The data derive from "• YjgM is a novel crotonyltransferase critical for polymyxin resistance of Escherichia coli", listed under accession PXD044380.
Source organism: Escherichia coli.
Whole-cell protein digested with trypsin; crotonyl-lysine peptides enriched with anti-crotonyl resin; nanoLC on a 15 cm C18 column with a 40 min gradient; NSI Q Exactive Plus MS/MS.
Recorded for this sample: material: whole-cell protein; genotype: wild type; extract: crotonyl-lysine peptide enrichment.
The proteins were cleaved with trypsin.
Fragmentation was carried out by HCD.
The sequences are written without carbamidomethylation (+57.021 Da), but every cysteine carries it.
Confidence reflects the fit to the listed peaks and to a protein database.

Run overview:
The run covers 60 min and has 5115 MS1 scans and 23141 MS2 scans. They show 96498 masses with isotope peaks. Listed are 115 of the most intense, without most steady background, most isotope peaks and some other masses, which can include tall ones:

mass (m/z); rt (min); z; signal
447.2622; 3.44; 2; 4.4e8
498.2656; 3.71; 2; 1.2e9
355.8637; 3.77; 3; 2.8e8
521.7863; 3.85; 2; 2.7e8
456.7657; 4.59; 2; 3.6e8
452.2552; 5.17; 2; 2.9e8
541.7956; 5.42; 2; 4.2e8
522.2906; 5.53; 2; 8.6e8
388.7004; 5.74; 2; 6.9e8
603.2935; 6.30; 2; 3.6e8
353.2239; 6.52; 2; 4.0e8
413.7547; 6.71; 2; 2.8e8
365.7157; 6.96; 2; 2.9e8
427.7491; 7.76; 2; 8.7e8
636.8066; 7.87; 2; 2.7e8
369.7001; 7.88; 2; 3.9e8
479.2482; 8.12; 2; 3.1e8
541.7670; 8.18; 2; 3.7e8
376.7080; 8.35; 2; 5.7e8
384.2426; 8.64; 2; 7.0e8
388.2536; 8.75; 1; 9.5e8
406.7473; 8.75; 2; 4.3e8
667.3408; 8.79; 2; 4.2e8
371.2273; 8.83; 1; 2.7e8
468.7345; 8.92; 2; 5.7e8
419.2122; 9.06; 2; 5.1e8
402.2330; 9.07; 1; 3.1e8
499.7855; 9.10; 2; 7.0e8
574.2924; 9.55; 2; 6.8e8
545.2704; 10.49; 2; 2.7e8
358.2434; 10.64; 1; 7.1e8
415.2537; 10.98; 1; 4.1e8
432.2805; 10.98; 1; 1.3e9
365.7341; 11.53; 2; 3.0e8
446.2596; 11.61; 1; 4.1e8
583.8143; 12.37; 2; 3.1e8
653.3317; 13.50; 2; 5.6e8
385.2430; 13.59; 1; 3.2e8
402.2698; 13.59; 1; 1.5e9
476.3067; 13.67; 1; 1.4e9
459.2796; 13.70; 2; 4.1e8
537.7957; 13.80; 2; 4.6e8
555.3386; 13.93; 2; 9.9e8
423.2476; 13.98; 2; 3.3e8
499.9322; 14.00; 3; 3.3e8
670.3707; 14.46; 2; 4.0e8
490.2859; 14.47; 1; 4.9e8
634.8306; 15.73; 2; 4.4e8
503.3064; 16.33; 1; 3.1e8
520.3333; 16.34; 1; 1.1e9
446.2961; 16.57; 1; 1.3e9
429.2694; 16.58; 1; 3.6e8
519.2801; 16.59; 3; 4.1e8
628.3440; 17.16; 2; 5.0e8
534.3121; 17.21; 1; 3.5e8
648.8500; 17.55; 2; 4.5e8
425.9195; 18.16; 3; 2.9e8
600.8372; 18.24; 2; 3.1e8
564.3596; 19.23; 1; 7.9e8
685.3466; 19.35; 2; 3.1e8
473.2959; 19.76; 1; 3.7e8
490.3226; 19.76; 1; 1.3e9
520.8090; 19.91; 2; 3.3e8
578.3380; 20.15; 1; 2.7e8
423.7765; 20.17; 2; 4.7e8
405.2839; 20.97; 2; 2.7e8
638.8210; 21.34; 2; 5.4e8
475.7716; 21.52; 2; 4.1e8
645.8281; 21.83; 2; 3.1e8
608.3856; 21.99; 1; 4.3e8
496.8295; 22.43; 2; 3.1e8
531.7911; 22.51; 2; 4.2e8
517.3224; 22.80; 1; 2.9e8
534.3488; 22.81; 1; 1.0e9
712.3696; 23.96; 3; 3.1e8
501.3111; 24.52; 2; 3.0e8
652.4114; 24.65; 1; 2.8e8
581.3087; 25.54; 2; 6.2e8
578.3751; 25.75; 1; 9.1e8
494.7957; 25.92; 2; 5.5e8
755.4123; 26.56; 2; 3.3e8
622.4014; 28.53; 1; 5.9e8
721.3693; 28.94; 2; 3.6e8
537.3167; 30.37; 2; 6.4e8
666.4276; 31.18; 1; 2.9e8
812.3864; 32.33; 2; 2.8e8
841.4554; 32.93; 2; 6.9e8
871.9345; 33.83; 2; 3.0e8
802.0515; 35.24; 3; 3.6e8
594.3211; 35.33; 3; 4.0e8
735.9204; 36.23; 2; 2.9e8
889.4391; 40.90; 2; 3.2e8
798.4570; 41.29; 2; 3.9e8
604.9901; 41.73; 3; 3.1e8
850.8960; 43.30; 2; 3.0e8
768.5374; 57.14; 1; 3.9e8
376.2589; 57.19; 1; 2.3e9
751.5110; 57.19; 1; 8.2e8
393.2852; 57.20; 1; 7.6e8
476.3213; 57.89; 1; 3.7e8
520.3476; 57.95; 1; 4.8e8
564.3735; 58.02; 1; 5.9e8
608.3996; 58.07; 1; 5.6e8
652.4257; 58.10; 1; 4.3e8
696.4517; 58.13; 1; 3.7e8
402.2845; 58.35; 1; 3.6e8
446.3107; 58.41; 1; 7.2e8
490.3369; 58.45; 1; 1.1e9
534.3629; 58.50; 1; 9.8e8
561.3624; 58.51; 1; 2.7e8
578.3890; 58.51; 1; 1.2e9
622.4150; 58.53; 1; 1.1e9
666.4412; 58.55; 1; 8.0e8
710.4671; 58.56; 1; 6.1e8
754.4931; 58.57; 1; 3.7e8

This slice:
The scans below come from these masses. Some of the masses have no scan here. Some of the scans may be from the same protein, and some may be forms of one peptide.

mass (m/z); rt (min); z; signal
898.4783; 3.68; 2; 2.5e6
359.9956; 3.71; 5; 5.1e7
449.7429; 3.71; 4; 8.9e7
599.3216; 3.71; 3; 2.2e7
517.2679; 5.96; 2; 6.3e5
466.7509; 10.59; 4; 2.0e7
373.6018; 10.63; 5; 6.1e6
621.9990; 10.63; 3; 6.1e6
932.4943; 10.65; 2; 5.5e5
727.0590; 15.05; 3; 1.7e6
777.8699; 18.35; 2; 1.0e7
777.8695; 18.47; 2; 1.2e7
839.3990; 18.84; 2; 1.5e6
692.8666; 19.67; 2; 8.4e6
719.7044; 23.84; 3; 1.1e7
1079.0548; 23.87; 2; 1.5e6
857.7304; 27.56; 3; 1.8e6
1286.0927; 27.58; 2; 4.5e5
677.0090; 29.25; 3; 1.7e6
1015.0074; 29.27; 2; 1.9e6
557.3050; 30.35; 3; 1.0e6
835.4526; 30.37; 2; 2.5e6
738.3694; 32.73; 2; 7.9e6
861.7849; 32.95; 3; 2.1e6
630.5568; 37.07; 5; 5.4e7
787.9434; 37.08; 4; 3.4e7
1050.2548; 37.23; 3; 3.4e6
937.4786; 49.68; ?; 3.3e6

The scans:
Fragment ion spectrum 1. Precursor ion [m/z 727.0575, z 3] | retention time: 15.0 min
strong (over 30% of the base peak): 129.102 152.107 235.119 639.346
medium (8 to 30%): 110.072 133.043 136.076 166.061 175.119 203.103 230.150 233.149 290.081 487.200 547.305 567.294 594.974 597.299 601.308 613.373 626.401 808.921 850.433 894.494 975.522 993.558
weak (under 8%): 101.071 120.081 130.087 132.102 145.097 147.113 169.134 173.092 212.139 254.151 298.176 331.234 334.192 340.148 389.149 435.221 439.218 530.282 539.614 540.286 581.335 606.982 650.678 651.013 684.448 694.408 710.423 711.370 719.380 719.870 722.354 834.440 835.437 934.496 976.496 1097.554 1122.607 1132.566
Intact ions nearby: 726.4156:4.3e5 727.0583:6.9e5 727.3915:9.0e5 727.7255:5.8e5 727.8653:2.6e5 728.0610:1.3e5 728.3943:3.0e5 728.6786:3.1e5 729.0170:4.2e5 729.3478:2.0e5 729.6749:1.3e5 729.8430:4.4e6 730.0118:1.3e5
Rank 1: TKPHVNVGTIGHVDHGK[+68.0262]TTL (confidence 40%)
Source protein: Elongation factor Tu (tufA, P0A6N3), if the peptide is right
Peak annotations: immonium H 110.072; b2 230.150; y15(2+) 808.921; y2 233.149; y18(2+) 975.522; y3 334.192; b2-H2O 212.139; b14-H2O(2+) 719.380; y18(3+) isotope 651.013; b14-NH3(2+) 719.870; b9 934.496; y1 132.102; y10 1132.566; y18(3+) 650.678

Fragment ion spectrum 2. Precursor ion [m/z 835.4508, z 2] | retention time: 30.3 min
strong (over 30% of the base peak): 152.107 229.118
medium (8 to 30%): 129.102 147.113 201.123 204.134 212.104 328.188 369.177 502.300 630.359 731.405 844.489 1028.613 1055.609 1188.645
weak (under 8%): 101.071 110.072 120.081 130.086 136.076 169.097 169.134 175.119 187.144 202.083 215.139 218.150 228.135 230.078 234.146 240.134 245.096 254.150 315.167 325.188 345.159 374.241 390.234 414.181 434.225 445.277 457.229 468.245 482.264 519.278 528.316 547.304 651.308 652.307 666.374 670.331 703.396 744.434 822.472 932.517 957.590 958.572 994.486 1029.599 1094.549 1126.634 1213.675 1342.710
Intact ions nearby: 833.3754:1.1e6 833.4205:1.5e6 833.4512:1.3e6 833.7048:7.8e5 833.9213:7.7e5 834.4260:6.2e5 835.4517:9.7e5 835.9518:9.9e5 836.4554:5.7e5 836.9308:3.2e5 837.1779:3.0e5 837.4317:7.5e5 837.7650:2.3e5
Rank 1: LDGK[+68.0262]CAIITGAGAGIGK (confidence 99%)
Source protein: 7alpha-hydroxysteroid dehydrogenase (hdhA, P0AET9)
Peak annotations: b2 229.118; a2 201.123; y10 844.489; y9 731.405; internal-DGK[+68.0262] 369.177; y1-H2O 129.102; y8 630.359; y1 147.113; y13 1188.645; y2 204.134; y6 502.300; y12 1028.613; y4 374.241; y1-NH3 130.086; b4 482.264; internal-CAI 345.159; internal-GIG 228.135; internal-GK[+68.0262]C 414.181; y5 445.277

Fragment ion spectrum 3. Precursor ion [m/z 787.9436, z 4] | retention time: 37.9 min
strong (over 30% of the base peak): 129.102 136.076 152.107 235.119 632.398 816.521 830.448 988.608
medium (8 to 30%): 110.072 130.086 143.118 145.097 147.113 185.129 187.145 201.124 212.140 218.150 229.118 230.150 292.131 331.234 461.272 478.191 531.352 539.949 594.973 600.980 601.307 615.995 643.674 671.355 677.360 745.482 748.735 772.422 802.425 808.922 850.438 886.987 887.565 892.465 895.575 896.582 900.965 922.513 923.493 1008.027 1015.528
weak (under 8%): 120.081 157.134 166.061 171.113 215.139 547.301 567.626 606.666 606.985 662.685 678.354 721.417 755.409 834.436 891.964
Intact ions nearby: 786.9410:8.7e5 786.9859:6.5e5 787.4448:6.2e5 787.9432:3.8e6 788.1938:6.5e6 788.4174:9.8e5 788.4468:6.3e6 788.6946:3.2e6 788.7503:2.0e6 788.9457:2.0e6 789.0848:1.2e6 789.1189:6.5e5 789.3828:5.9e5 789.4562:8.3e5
Rank 1: TKPHVNVGTIGHVDHGK[+68.0262]TTLTAAITTVLAK (confidence 90%)
Source protein: Elongation factor Tu (tufA, P0A6N3)
Peak annotations: y1-H2O 129.102; y6 632.398; y10 988.608; y8 816.521; b2 230.150; y9 887.565; y7 745.482; y3 331.234; y1 147.113; immonium H 110.072; b17(2+) 923.493; y2-NH3 201.124; b17(3+) 615.995; y5 531.352; y2 218.150; b19-H2O(2+) 1015.528; b2-H2O 212.140; y1-NH3 130.086; internal-PHVNV 547.301

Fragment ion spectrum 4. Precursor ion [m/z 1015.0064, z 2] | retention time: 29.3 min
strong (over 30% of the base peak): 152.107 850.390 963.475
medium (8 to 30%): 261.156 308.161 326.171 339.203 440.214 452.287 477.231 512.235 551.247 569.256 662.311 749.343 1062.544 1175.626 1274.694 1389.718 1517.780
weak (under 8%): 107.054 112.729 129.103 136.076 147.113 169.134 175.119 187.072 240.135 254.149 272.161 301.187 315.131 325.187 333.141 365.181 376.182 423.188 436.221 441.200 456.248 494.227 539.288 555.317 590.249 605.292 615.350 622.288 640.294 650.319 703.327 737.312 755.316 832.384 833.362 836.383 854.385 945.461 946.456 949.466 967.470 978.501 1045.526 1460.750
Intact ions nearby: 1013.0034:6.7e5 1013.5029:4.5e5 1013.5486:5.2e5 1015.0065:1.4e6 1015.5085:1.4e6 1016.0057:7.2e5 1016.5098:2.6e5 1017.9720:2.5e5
Rank 1: ADEK[+68.0262]GADVLVLTSGQTDNK (confidence 99%)
Source protein: Uncharacterized protein YahO (yahO, P75694)
Peak annotations: y9 963.475; y8 850.390; y11 1175.626; y10 1062.544; y7 749.343; y15 1517.780; y6 662.311; internal-EK[+68.0262] 326.171; y13 1389.718; internal-EK[+68.0262]-H2O 308.161; b4 512.235; y4 477.231; internal-K[+68.0262]GAD 440.214; y2 261.156; y12 1274.694; b5-H2O 551.247; b5 569.256; b7 755.316; b9 967.470; y1-H2O 129.103; b8 854.385; b6 640.294; y14 1460.750; b8-H2O 836.383; internal-DEK[+68.0262] 441.200; internal-K[+68.0262]GA 325.187; b7-H2O 737.312; y3 376.182; internal-K[+68.0262]G 254.149; internal-DEK[+68.0262]-H2O 423.188; y1 147.113; b2 187.072; y8-NH3 833.362; y9-NH3 946.456; y10-NH3 1045.526; b9-H2O 949.466; b6-H2O 622.288; y9-H2O 945.461; y8-H2O 832.384; b4-H2O 494.227; y5 605.292

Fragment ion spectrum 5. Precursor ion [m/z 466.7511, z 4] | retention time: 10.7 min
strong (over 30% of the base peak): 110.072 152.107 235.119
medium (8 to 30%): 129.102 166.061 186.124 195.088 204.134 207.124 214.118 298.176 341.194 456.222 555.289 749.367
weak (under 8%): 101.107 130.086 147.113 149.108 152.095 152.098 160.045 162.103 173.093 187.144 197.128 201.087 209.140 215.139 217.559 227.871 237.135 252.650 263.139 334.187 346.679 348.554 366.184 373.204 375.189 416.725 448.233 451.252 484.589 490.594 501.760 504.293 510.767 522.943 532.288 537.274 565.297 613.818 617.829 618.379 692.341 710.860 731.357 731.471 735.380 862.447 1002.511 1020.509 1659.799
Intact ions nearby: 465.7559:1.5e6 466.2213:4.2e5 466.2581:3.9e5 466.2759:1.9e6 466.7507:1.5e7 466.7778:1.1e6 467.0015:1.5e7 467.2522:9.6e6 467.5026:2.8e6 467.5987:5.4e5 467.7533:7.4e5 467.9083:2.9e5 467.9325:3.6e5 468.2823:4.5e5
Rank 1: TK[+68.0262]PHVNVGTIGHVDHGK (confidence 99%)
Source protein: Elongation factor Tu (tufA, P0A6N3)
Peak annotations: immonium H 110.072; y3 341.194; y7 749.367; y2-H2O 186.124; b2 298.176; y2 204.134; y5 555.289; y4 456.222; y1-H2O 129.102; y15(3+) 522.943; y10(2+) 510.767; y1 147.113; y7(2+) 375.189; y14(3+) 490.594; y10-H2O(2+) 501.760; y1-NH3 130.086; b4 532.288; y6(2+) 346.679; internal-PHVN 448.233; y6 692.341; b6(2+) 373.204; y8 862.447; y7-H2O(2+) 366.184; y10-H2O 1002.511; immonium K 101.107; y5-H2O 537.274; y7-H2O 731.357; a4 504.293; b8(2+) 451.252; y14(2+) 735.380; internal-PHV 334.187

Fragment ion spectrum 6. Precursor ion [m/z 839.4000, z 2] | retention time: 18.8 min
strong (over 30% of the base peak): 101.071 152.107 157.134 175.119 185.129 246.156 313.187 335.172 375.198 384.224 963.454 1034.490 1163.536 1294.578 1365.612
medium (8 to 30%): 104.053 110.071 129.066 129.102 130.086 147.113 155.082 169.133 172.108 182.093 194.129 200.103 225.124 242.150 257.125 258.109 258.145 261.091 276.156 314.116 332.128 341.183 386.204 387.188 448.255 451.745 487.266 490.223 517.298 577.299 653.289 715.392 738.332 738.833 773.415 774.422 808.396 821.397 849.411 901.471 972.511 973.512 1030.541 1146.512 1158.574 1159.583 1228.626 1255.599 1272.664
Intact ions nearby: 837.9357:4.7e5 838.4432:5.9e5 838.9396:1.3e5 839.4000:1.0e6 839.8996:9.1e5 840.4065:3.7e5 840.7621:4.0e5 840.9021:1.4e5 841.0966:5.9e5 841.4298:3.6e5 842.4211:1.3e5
Rank 1: ALQAMEANK[+68.0262]YDEAR (confidence 99%)
Source protein: Beta-barrel assembly-enhancing protease (bepA, Q8XAD2)
Peak annotations: immonium Q 101.071; y9 1163.536; b3 313.187; y8 1034.490; y10 1294.578; y11 1365.612; a2 157.134; b2 185.129; y7 963.454; y2 246.156; y1 175.119; b4 384.224; y3 375.198; y5 653.289; internal-QA 200.103; y6 849.411; y4 490.223; y12-NH3(2+) 738.833; internal-LQ 242.150; y12-H2O(2+) 738.332; internal-QA-CO 172.108; immonium M 104.053; internal-AME-H2O 314.116; internal-ME 261.091; y9-NH3 1146.512; internal-AME 332.128

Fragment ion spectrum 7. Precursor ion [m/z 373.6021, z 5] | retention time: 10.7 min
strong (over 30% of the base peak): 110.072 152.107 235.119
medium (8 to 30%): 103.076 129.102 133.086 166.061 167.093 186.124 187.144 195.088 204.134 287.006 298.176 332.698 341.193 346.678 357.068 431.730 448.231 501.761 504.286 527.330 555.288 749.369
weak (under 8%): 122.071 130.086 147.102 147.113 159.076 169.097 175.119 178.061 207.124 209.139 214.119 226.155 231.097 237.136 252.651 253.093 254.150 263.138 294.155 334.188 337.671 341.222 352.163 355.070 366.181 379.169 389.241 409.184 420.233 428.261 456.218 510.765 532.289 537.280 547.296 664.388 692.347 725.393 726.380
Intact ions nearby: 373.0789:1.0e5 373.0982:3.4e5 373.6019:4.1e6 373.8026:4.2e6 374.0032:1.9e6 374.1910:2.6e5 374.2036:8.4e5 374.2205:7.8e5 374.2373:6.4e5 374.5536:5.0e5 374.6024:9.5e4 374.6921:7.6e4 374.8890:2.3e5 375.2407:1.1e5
Same neutral mass as scan 5, at another charge and at about the same time. The peaks in common include scan 5's y2, y3, y4, y5, y6, y6(2+), y7 and y10(2+).
Rank 1: TK[+68.0262]PHVNVGTIGHVDHGK (confidence 99%)
Source protein: Elongation factor Tu (tufA, P0A6N3)
Peak annotations: immonium H 110.072; internal-PHVN 448.231; y1-H2O 129.102; y2 204.134; b2 298.176; y7 749.369; y3 341.193; y5 555.288; y2-H2O 186.124; y6(2+) 346.678; y8(2+) 431.730; y10-H2O(2+) 501.761; y1-NH3 130.086; y7-H2O(2+) 366.181; y4 456.218; internal-GHVD 409.184; y14-H2O(2+) 726.380; y1 147.113; b4 532.289; y10(2+) 510.765; internal-PHVNV 547.296; internal-PHV 334.188; internal-HVD 352.163; y5-H2O 537.280; y6-H2O(2+) 337.671; y6 692.347; internal-GHV 294.155

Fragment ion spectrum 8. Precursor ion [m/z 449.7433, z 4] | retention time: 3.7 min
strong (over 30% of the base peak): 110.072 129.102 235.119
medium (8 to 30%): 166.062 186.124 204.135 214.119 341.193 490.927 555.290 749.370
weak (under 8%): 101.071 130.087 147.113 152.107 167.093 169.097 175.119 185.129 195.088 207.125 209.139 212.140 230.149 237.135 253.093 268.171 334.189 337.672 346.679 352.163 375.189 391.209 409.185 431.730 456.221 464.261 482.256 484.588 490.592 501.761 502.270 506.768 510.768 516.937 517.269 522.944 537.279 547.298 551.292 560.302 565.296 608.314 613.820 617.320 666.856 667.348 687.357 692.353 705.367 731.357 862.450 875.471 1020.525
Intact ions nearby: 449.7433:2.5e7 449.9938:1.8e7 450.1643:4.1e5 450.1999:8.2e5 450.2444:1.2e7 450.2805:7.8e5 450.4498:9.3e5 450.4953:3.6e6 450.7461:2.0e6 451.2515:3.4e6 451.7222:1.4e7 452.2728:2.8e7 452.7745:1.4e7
Relative to scan 7, the neutral mass is about 68.03 Da lighter. Shared peaks include scan 7's y3, y4, y5, y6, y6(2+), y7, y8(2+) and y10(2+). Shifted by that mass: scan 7's b2 to 230.149, b4 to 464.261.
Rank 1: TKPHVNVGTIGHVDHGK (confidence 99%)
Source protein: Elongation factor Tu (tufA, P0A6N3)
Peak annotations: y1-H2O 129.102; immonium H 110.072; internal-PH 235.119; y3 341.193; y7 749.370; y2-H2O 186.124; y2 204.135; internal-VN 214.119; y5 555.290; y14(3+) isotope 490.927; y15(3+) 522.944; b4 464.261; y14(3+) 490.592; y10(2+) 510.768; internal-PH-CO 207.125; y4 456.221; y6(2+) 346.679; internal-HV 237.135; y1-NH3 130.087; y10 1020.525; y13(2+) 666.856; y6 692.353; y11(2+) 560.302; y7(2+) 375.189; internal-PHV 334.189; y1 147.113; internal-GH 195.088; y12(2+) 617.320; y10-H2O(2+) 501.761; internal-HV-CO 209.139; b2-H2O 212.140; b2 230.149; y7-H2O 731.357; y8 862.450; internal-GH-CO 167.093; y5-H2O 537.279; internal-DH 253.093; y8(2+) 431.730; y9(2+) 482.256; internal-HVD 352.163; internal-PHVNV 547.298; internal-GHVD 409.185; y12-H2O(2+) 608.314; y6-H2O(2+) 337.672; y11-H2O(2+) 551.292

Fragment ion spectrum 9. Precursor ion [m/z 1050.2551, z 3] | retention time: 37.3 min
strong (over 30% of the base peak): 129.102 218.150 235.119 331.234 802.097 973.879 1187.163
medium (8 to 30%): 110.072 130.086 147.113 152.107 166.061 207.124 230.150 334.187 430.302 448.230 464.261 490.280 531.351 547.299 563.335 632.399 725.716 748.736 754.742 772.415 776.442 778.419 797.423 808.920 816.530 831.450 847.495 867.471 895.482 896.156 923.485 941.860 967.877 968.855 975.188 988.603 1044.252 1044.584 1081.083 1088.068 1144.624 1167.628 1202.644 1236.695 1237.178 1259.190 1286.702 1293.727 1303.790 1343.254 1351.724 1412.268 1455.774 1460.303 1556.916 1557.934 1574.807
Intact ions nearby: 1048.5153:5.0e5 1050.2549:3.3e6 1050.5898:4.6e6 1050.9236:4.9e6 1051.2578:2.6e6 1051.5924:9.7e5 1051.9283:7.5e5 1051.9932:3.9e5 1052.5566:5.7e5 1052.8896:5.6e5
The same neutral mass as scan 3, in a different charge state. The peaks in common include scan 3's b17(2+), y1, y2, y3, y5, y6, y8 and y10.
Rank 1: TKPHVNVGTIGHVDHGK[+68.0262]TTLTAAITTVLAK (confidence 99%)
Source protein: Elongation factor Tu (tufA, P0A6N3)
Peak annotations: y28(3+) 973.879; internal-PH 235.119; y1-H2O 129.102; y2 218.150; y3 331.234; y23(2+) 1187.163; y25(2+) 1293.727; b23(2+) 1202.644; y26(2+) 1343.254; y1 147.113; internal-PHV 334.187; y16(2+) 847.495; precursor-NH3(3+) 1044.584; internal-PHVNV 547.299; immonium H 110.072; b2 230.150; y6 632.399; y10 988.603; y4 430.302; y13 1303.790; internal-PHVN 448.230; y5 531.351; b4 464.261; b24(2+) 1259.190; b17(2+) 923.485; b14 1455.774; b5 563.335; y15 1556.916; b15-H2O 1574.807; y24(2+) 1236.695; precursor-H2O(3+) 1044.252; b7 776.442; y28(2+) 1460.303; b26-NH3(2+) 1351.724; y8 816.530; internal-PH-CO 207.124; y1-NH3 130.086; b20(2+) 1081.083

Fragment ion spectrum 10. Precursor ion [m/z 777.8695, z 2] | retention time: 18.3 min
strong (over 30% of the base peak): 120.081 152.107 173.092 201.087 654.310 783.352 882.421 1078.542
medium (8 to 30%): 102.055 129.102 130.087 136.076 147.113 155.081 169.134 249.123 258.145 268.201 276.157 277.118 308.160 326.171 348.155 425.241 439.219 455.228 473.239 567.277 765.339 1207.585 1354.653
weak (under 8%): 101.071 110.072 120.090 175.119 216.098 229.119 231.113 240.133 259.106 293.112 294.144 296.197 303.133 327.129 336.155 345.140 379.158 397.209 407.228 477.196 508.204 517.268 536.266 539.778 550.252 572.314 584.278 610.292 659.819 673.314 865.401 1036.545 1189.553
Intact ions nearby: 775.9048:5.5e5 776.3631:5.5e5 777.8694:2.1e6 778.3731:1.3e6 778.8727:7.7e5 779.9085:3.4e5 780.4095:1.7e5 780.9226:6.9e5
Rank 1: AEFEK[+68.0262]VESQYEK (confidence 99%)
Source protein: Uncharacterized protein YahO (yahO, P75694)
Peak annotations: immonium F 120.081; y6 783.352; y7 882.421; b2 201.087; a2 173.092; y5 654.310; y8 1078.542; internal-FEK[+68.0262] 473.239; y3 439.219; internal-EF-CO 249.123; internal-EF 277.118; y1 147.113; internal-EK[+68.0262]-H2O 308.160; b3 348.155; internal-EK[+68.0262] 326.171; y2-H2O 258.145; y9 1207.585; immonium E 102.055; y2 276.157; y1-H2O 129.102; y10 1354.653; immonium Y 136.076; y1-NH3 130.087; internal-FEK[+68.0262]-H2O 455.228; y4 567.277; internal-K[+68.0262]V-CO 268.201; y6-H2O 765.339; internal-EK[+68.0262]V 425.241; internal-EK[+68.0262]V-H2O 407.228; b5 673.314; internal-SQ 216.098; internal-ESQ-H2O 327.129; y8(2+) 539.778; internal-K[+68.0262]V 296.197; b4 477.196; internal-VE 229.119; internal-YE 293.112; y4-NH3 550.252; immonium Q 101.071; internal-ESQY 508.204; y7-NH3 865.401; internal-ESQ 345.140; internal-EF-H2O 259.106

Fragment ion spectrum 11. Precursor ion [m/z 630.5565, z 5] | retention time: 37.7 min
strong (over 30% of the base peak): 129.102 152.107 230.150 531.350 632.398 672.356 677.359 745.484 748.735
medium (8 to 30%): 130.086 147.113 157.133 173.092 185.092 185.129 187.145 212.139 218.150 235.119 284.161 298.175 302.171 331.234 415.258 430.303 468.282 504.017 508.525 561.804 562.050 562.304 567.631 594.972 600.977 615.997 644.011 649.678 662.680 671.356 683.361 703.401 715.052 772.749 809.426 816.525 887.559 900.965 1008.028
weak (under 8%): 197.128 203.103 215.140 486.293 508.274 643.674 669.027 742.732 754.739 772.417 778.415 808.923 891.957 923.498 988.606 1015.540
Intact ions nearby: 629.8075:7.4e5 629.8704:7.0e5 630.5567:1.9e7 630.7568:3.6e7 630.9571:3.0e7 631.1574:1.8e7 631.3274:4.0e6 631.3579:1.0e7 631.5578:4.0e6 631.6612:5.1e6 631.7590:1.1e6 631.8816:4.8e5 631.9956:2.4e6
Same neutral mass as scan 3, in a different charge state and at about the same time. Recurring here: scan 3's y2, y3, y5, y6, y7, y8, y9 and y10.
Rank 1: TKPHVNVGTIGHVDHGK[+68.0262]TTLTAAITTVLAK (confidence 85%)
Source protein: Elongation factor Tu (tufA, P0A6N3)
Peak annotations: y6 632.398; y1-H2O 129.102; y7 745.484; y5 531.350; b2 230.150; y3 331.234; y8 816.525; y2 218.150; y4 430.303; internal-TTV-H2O 284.161; b19(3+) 683.361; y9 887.559; y1 147.113; b18(3+) 649.678; b17(3+) 615.997; y1-NH3 130.086; internal-TTV 302.171; internal-ITTV 415.258; b2-H2O 212.139; y10 988.606; b17(2+) 923.498; b21(3+) 754.739; b22(3+) 778.415; y10-NH3(2+) 486.293; b19-H2O(2+) 1015.540

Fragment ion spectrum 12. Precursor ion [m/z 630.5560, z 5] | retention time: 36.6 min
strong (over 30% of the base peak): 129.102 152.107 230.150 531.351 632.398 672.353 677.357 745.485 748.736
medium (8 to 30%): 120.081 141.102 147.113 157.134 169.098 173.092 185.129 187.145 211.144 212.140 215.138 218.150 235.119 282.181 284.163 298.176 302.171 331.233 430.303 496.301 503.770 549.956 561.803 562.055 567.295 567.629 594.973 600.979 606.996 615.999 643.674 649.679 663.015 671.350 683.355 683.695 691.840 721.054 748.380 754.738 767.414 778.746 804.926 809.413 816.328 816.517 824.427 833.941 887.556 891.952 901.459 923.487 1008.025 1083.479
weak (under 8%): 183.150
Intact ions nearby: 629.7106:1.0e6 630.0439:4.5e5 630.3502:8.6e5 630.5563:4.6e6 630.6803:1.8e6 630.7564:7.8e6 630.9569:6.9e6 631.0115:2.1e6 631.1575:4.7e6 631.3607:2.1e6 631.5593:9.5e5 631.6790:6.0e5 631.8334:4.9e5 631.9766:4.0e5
The same neutral mass as scan 9, at another charge. Shared peaks include scan 9's b17(2+), y1, y2, y3, y4, y5, y6 and y8.
Rank 1: TKPHVNVGTIGHVDHGK[+68.0262]TTLTAAITTVLAK (confidence 85%)
Source protein: Elongation factor Tu (tufA, P0A6N3)
Peak annotations: y1-H2O 129.102; y6 632.398; y7 745.485; y5 531.351; b2 230.150; y3 331.233; y2 218.150; y8 816.517; b19(3+) isotope 683.695; y1 147.113; b18(3+) 649.679; y9 887.556; internal-TTV-H2O 284.163; b17(3+) 615.999; b21(3+) 754.738; internal-TTV 302.171; y4 430.303; b19(3+) 683.355; b2-H2O 212.140; b17(2+) 923.487; b20(3+) 721.054

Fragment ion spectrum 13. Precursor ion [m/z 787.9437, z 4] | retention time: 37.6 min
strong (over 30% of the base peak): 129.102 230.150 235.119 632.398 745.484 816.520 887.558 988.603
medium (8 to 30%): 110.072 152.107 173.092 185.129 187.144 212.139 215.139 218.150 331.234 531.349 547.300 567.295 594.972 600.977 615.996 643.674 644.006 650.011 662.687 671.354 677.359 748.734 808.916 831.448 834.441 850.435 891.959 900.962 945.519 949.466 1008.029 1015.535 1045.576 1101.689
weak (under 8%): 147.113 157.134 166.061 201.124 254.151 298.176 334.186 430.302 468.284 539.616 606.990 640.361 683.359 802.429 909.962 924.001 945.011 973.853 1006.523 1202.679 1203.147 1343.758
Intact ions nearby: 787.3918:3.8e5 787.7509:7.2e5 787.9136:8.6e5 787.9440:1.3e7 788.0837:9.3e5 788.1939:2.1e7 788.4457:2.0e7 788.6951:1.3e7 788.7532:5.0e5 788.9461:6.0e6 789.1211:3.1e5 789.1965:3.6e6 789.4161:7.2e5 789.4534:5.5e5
Same precursor as scan 3 and at about the same time. The peaks in common include that scan's y2, y3, y5, y6, y7, y8, y9 and y10.
Rank 1: TKPHVNVGTIGHVDHGK[+68.0262]TTLTAAITTVLAK (confidence 70%); TK[+68.0262]PHVNVGTIGHVDHGKTTLTAAITTVLAK (confidence 15%)
Localization is not certain.
Source protein: Elongation factor Tu (tufA, P0A6N3)
Peak annotations under the best match: y1-H2O 129.102; y10 988.603; y6 632.398; y8 816.520; y9 887.558; b2 230.150; y7 745.484; y3 331.234; y5 531.349; y2 218.150; b2-H2O 212.139; b17(3+) 615.996; y11 1101.689; immonium H 110.072; b19-H2O(2+) 1015.535; internal-PHVNV 547.300; y1 147.113; b19(3+) 683.359; y2-NH3 201.124; internal-PHV 334.186; y4 430.302

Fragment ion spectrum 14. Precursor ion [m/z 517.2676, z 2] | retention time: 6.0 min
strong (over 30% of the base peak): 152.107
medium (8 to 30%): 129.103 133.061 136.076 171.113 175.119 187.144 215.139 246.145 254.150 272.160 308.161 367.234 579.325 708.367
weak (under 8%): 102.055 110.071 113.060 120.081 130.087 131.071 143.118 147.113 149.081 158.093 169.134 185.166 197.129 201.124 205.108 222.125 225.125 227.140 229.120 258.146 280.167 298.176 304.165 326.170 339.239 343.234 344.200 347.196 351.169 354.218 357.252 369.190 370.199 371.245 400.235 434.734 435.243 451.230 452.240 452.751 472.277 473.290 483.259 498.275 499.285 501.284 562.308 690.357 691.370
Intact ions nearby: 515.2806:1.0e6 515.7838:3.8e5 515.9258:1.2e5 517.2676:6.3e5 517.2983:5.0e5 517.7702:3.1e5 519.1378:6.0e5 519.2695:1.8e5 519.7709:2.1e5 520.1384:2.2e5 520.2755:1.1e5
Rank 1: [+42.0106]-SK[+68.0262]EKFER (confidence 99%)
Source protein: Elongation factor Tu (tufA, P0A6N3)
Peak annotations: y5 708.367; y4 579.325; y1 175.119; b2-H2O 308.161; immonium F 120.081; y3 451.230; y5-H2O 690.357; a1 102.055; b2 326.170; a2 298.176; y6(2+) 452.751; y2 304.165; y1-NH3 158.093

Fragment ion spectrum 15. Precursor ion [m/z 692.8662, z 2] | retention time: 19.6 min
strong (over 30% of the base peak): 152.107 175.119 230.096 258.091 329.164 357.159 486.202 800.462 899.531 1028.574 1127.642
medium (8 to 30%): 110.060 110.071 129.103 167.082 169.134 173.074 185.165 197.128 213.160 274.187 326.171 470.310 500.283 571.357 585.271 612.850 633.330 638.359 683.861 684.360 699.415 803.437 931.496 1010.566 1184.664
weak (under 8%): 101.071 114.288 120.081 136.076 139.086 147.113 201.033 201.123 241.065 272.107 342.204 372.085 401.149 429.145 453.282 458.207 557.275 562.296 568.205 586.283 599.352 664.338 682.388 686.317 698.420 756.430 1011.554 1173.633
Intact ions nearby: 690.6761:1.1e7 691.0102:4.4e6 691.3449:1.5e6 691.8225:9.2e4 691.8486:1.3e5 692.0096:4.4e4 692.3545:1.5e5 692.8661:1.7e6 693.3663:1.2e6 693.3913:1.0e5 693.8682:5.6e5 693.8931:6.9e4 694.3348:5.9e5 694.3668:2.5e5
Rank 1: not identified

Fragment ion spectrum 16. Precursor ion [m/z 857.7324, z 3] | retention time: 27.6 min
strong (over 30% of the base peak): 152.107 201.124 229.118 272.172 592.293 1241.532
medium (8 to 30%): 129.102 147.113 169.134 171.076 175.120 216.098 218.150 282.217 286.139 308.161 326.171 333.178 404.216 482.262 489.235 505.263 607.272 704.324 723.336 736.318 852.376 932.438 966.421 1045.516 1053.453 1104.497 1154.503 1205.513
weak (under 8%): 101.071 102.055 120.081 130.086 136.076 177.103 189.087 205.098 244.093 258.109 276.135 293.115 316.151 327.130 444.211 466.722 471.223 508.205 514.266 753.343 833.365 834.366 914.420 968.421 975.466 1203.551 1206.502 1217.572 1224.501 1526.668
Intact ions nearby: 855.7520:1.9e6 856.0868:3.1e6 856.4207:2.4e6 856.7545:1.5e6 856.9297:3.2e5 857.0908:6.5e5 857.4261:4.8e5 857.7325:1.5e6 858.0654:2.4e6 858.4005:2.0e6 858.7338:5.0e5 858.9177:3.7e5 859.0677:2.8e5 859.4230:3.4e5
Rank 1: VESQYEK[+68.0262]IGDISTSNEMSTADAK (confidence 99%)
Source protein: Uncharacterized protein YahO (yahO, P75694)
Peak annotations: y6 592.293; a2 201.124; y12 1241.532; b2 229.118; y7 723.336; y10 1053.453; y2 218.150; y9 966.421; internal-YEK[+68.0262] 489.235; b7 932.438; y11 1154.503; y3 333.178; internal-IGD 286.139; y5 505.263; internal-SQ 216.098; y1-H2O 129.102; internal-K[+68.0262]IGD 482.262; internal-EK[+68.0262]-H2O 308.161; y1 147.113; internal-EK[+68.0262] 326.171; y8 852.376; y4 404.216; b8 1045.516; b5 607.272; b6 736.318; internal-ST-H2O 171.076; b4 444.211; internal-ESQY 508.205; b10 1217.572; y1-NH3 130.086; y15 1526.668; y8-H2O 834.366; internal-NE 244.093; b7(2+) 466.722; internal-ST 189.087; b3 316.151; immonium Y 136.076; y12-NH3 1224.501; immonium E 102.055; internal-YEK[+68.0262]-H2O 471.223; b7-H2O 914.420; internal-YE 293.115; immonium Q 101.071; internal-ADA 258.109

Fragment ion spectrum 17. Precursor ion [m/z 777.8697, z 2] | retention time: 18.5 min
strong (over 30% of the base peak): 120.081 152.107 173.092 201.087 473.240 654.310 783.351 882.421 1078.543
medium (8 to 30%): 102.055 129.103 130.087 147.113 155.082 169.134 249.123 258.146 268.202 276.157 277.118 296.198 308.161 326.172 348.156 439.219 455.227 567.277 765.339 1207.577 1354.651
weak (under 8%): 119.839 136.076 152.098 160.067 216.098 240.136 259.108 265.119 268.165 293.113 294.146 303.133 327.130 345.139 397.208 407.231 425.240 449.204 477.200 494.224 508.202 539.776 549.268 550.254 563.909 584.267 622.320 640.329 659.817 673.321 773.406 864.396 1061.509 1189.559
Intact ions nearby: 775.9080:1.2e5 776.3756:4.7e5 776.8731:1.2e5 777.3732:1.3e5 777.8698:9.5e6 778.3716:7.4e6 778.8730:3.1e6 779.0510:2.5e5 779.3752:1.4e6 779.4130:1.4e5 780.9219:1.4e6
The same precursor as scan 10 and at about the same time. Recurring here: scan 10's y4, y5, y6, y7, y8, y8(2+), y9 and y10.
Rank 1: AEFEK[+68.0262]VESQYEK (confidence 99%)
Source protein: Uncharacterized protein YahO (yahO, P75694)
Peak annotations: immonium F 120.081; b2 201.087; y6 783.351; y7 882.421; a2 173.092; y8 1078.543; y5 654.310; internal-FEK[+68.0262] 473.240; y3 439.219; internal-EF 277.118; internal-EF-CO 249.123; y1 147.113; internal-EK[+68.0262]-H2O 308.161; b3 348.156; y9 1207.577; internal-EK[+68.0262] 326.172; y2 276.157; y2-H2O 258.146; y10 1354.651; immonium E 102.055; y1-NH3 130.087; y1-H2O 129.103; internal-K[+68.0262]V 296.198; internal-K[+68.0262]V-CO 268.202; internal-FEK[+68.0262]-H2O 455.227; y6-H2O 765.339; y4 567.277; internal-SQ 216.098; internal-EK[+68.0262]V 425.240; internal-ESQ-H2O 327.130; b5 673.321; internal-EK[+68.0262]V-H2O 407.231; immonium Y 136.076; y8(2+) 539.776; internal-ESQY 508.202; y8-NH3 1061.509; b4 477.200; internal-ESQ 345.139; a4 449.204; y4-NH3 550.254; internal-EF-H2O 259.108; internal-YE 293.113; y4-H2O 549.268; internal-YE-CO 265.119

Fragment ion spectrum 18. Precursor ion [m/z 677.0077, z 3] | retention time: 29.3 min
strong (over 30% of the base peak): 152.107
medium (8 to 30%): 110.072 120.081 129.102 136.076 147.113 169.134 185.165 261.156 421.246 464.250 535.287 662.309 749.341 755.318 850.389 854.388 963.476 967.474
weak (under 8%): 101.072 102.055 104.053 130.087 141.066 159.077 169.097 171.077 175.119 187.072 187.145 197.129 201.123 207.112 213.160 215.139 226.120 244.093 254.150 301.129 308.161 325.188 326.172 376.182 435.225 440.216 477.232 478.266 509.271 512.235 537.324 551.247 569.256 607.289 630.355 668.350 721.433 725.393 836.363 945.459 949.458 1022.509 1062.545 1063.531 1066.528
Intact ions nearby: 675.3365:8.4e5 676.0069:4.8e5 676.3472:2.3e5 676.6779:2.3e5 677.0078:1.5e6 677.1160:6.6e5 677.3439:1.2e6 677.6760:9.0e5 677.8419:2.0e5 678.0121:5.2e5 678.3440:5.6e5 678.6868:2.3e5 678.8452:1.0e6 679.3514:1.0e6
Same neutral mass as scan 4, at another charge and at about the same time. Recurring here: that scan's y2, y3, y4, y6, y7, y8, y9 and y10.
Rank 1: ADEK[+68.0262]GADVLVLTSGQTDNK (confidence 99%)
Source protein: Uncharacterized protein YahO (yahO, P75694)
Peak annotations: y8 850.389; y7 749.341; y1-H2O 129.102; y6 662.309; b8 854.388; b9 967.474; y9 963.476; y1 147.113; y2 261.156; b7 755.318; y1-NH3 130.087; y4 477.232; immonium E 102.055; b4 512.235; y10 1062.545; y3 376.182; y9-H2O 945.459; immonium Q 101.072; b9-H2O 949.458; b5 569.256; b5-H2O 551.247; b2 187.072; internal-K[+68.0262]GAD 440.216; a2 159.077; internal-GAD 244.093; internal-K[+68.0262]GA 325.188

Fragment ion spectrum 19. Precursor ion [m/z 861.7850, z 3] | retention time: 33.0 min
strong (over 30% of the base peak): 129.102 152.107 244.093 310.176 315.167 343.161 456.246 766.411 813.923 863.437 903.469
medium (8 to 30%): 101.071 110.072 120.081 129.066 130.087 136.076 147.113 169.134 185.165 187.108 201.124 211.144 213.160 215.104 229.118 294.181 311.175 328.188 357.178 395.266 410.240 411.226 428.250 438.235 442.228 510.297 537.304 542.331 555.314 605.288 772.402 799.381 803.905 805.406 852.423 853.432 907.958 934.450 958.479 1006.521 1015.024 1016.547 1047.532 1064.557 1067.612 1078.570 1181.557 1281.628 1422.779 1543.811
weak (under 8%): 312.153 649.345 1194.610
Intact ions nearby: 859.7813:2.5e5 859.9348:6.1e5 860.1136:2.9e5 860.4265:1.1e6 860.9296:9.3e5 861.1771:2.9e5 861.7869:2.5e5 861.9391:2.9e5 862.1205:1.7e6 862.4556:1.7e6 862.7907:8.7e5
Rank 1: GADVLVLTSGQTDNK[+68.0262]IHGTANIYK (confidence 99%)
Source protein: Uncharacterized protein YahO (yahO, P75694)
Peak annotations: b3 244.093; y1-H2O 129.102; b4 343.161; y2 310.176; b5 456.246; y8 903.469; a4 315.167; y7 766.411; y1 147.113; y17(2+) 958.479; immonium H 110.072; y18(2+) 1015.024; y9 1016.547; y16(2+) 907.958; b6 555.314; a5 428.250; immonium Y 136.076; y1-NH3 130.087; a2 101.071; internal-DVL 328.188; b2 129.066; b5-H2O 438.235; y4 537.304; y19(2+) 1064.557

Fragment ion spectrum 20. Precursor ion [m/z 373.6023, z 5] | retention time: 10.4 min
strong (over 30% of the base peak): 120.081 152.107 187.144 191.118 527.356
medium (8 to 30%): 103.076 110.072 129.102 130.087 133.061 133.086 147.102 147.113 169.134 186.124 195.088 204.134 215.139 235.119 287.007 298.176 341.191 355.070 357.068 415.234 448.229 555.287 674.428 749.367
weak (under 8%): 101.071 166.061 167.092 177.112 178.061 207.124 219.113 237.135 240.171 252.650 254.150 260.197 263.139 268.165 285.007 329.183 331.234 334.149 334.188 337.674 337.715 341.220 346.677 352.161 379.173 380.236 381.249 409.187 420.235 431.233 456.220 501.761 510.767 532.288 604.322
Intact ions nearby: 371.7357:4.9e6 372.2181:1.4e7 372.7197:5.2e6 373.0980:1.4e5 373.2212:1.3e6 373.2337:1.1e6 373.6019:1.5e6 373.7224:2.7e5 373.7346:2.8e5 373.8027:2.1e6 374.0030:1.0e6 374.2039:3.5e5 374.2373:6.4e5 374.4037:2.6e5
Same neutral mass as scan 5, in a different charge state and at about the same time. The peaks in common include that scan's y1, y2, y3, y4, y5, y6(2+), y7 and y10(2+).
Rank 1: TK[+68.0262]PHVNVGTIGHVDHGK (confidence 99%)
Source protein: Elongation factor Tu (tufA, P0A6N3)
Peak annotations: immonium H 110.072; y1-H2O 129.102; y1 147.113; y5 555.287; y1-NH3 130.087; b2 298.176; y7 749.367; y2 204.134; y2-H2O 186.124; y3 341.191; y6(2+) 346.677; y10-H2O(2+) 501.761; y4 456.220; b4 532.288; y10(2+) 510.767; y6-H2O(2+) 337.674

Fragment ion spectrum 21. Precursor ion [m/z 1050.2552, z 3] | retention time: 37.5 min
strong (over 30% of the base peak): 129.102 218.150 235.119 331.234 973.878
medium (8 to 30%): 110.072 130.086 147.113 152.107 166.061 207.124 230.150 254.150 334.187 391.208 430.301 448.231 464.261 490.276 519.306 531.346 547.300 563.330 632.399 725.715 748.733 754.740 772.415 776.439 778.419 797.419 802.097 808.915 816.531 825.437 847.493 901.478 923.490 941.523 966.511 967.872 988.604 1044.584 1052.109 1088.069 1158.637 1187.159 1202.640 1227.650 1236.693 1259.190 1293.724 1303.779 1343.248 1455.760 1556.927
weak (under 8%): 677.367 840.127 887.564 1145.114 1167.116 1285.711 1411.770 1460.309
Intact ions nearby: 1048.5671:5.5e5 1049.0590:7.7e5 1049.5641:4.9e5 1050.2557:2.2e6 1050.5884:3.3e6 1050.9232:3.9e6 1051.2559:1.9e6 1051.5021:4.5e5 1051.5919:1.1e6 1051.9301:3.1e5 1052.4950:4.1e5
Same neutral mass as scan 12, at another charge. Shared peaks include that scan's y1, y2, y3, y4, y5, y6, y8 and y9.
Rank 1: TKPHVNVGTIGHVDHGK[+68.0262]TTLTAAITTVLAK (confidence 99%)
Source protein: Elongation factor Tu (tufA, P0A6N3)
Peak annotations: internal-PH 235.119; y28(3+) 973.878; y1-H2O 129.102; y3 331.234; y2 218.150; y25(2+) 1293.724; b23(2+) 1202.640; y23(2+) 1187.159; y26(2+) 1343.248; internal-PHV 334.187; immonium H 110.072; y1 147.113; internal-PHVNV 547.300; y6 632.399; b2 230.150; y16(2+) 847.493; y10 988.604; precursor-NH3(3+) 1044.584; b5 563.330; internal-PHVN 448.231; y4 430.301; y13 1303.779; y1-NH3 130.086; y27(3+) 941.523; internal-GK[+68.0262] 254.150; y15 1556.927; b7 776.439; b4 464.261; y5 531.346; y24(2+) 1236.693; b16(2+) 825.437; y22(2+) 1158.637; b17(2+) 923.490; internal-HGK[+68.0262] 391.208; b24(2+) 1259.190; b14 1455.760; y8 816.531; internal-PH-CO 207.124; y27(2+) 1411.770; b22(2+) 1167.116; y28(2+) 1460.309; b6 677.367; y9 887.564

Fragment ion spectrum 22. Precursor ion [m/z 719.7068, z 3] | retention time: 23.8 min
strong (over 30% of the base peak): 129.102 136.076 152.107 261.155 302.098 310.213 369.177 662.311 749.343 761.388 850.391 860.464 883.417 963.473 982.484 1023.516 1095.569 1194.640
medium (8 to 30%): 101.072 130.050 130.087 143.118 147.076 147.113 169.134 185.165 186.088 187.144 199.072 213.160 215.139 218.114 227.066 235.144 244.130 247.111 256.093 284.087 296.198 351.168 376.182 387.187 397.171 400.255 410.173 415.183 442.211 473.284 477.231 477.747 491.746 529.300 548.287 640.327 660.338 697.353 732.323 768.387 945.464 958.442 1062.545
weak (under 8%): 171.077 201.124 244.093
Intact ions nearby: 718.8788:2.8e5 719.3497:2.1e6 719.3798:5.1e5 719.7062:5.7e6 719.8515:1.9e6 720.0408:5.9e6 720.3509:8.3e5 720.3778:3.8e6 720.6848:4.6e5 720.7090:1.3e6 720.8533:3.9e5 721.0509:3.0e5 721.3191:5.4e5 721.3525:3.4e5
Against scan 18, this peptide measures about 128.10 Da heavier. Recurring here: that scan's y2, y3, y4, y6, y7, y8, y9 and y10. Moved by the same mass: scan 18's b4 to 640.327 (b5 here), b5 to 697.353 (b6 here), b7 to 883.417 (b8 here), b8 to 982.484 (b9 here), b9 to 1095.569 (b10 here).
Rank 1: KADEK[+68.0262]GADVLVLTSGQTDNK (confidence 95%)
Source protein: Uncharacterized protein YahO (yahO, P75694)
Peak annotations: b9 982.484; y8 850.391; b10 1095.569; y1-H2O 129.102; b8 883.417; y9 963.473; y7 749.343; y6 662.311; y2 261.155; b11 1194.640; y4 477.231; b8(2+) 442.211; internal-VL-CO 185.165; b10(2+) 548.287; y10 1062.545; b9(2+) 491.746; y1 147.113; internal-VL 213.160; y3 376.182; b7 768.387; b5 640.327; y9-H2O 945.464; y1-NH3 130.087; internal-LT 215.139; internal-GQ 186.088; y2-NH3 244.130; internal-LT-CO 187.144; immonium Q 101.072; b6 697.353; y7-NH3 732.323; internal-GAD 244.093

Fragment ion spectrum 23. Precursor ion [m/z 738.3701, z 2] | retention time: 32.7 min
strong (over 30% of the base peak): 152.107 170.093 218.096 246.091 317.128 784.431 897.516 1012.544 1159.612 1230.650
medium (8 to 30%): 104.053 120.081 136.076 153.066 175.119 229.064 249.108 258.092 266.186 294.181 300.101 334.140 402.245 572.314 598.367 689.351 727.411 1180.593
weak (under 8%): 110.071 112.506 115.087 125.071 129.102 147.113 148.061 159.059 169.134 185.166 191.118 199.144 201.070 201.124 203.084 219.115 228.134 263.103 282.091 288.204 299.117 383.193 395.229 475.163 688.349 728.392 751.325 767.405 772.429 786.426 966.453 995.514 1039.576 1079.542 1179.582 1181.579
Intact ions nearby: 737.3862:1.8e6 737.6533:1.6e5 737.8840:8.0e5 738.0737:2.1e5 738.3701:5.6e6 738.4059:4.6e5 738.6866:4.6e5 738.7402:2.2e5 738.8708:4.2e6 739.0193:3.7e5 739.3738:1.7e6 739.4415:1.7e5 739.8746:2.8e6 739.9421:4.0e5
Rank 1: NMAFDLGEK[+68.0262]NIR (confidence 99%)
Source protein: 7alpha-hydroxysteroid dehydrogenase (hdhA, P0AET9)
Peak annotations: b2 246.091; y6 784.431; b3 317.128; y9 1159.612; y7 897.516; a2 218.096; y8 1012.544; y10 1230.650; y1 175.119; immonium F 120.081; y4 598.367; b2-NH3 229.064; b3-NH3 300.101; y5 727.411; immonium M 104.053; internal-AFD 334.140; y3 402.245; y8-NH3 995.514; y2 288.204; b3-H2O 299.117; internal-FD 263.103; y6-NH3 767.405; internal-GEK[+68.0262] 383.193; internal-NI 228.134; internal-MA 203.084

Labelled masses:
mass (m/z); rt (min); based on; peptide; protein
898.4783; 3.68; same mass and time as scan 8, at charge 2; TKPHVNVGTIGHVDHGK; tufA
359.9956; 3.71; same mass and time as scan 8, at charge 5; TKPHVNVGTIGHVDHGK; tufA
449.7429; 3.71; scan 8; TKPHVNVGTIGHVDHGK; tufA
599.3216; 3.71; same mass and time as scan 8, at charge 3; TKPHVNVGTIGHVDHGK; tufA
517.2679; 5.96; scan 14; [+42.0106]-SK[+68.0262]EKFER; tufA
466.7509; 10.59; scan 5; TK[+68.0262]PHVNVGTIGHVDHGK; tufA
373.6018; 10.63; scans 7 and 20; TK[+68.0262]PHVNVGTIGHVDHGK; tufA
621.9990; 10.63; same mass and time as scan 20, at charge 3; TK[+68.0262]PHVNVGTIGHVDHGK; tufA
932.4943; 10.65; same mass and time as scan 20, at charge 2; TK[+68.0262]PHVNVGTIGHVDHGK; tufA
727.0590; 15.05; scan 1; TKPHVNVGTIGHVDHGK[+68.0262]TTL (only a guess); tufA, if the peptide is right
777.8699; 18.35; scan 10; AEFEK[+68.0262]VESQYEK; yahO
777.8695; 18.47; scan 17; AEFEK[+68.0262]VESQYEK; yahO
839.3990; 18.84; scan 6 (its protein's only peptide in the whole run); ALQAMEANK[+68.0262]YDEAR; bepA (rests on one peptide)
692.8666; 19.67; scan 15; no label; -
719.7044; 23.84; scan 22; KADEK[+68.0262]GADVLVLTSGQTDNK; yahO
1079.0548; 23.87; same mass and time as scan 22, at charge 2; KADEK[+68.0262]GADVLVLTSGQTDNK; yahO
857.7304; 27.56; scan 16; VESQYEK[+68.0262]IGDISTSNEMSTADAK; yahO
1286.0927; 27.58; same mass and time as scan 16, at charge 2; VESQYEK[+68.0262]IGDISTSNEMSTADAK; yahO
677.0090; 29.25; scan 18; ADEK[+68.0262]GADVLVLTSGQTDNK; yahO
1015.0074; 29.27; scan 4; ADEK[+68.0262]GADVLVLTSGQTDNK; yahO
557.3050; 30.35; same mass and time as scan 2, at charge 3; LDGK[+68.0262]CAIITGAGAGIGK; hdhA
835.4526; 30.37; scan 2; LDGK[+68.0262]CAIITGAGAGIGK; hdhA
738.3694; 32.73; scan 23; NMAFDLGEK[+68.0262]NIR; hdhA
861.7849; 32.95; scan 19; GADVLVLTSGQTDNK[+68.0262]IHGTANIYK; yahO
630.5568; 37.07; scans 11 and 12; TKPHVNVGTIGHVDHGK[+68.0262]TTLTAAITTVLAK; tufA
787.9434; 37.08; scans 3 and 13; TKPHVNVGTIGHVDHGK[+68.0262]TTLTAAITTVLAK; tufA
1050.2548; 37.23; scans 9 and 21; TKPHVNVGTIGHVDHGK[+68.0262]TTLTAAITTVLAK; tufA
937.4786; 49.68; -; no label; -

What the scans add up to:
- Scans 2 and 23: 2 peptides of 7alpha-hydroxysteroid dehydrogenase (hdhA, P0AET9). These scans cover residues 9-25 and 172-183 of its 255 residues.
- Scans 3, 5, 7, 8, 9, 11, 12, 13, 14, 20 and 21: 3 peptides of Elongation factor Tu (tufA, P0A6N3). These scans cover residues 2-38 of its 394 residues. Scan 1 may belong here too.
- Scans 4, 10, 16, 17, 18, 19 and 22: 5 peptides of Uncharacterized protein YahO (yahO, P75694). These scans cover residues 28-55 and 61-89 of its 91 residues.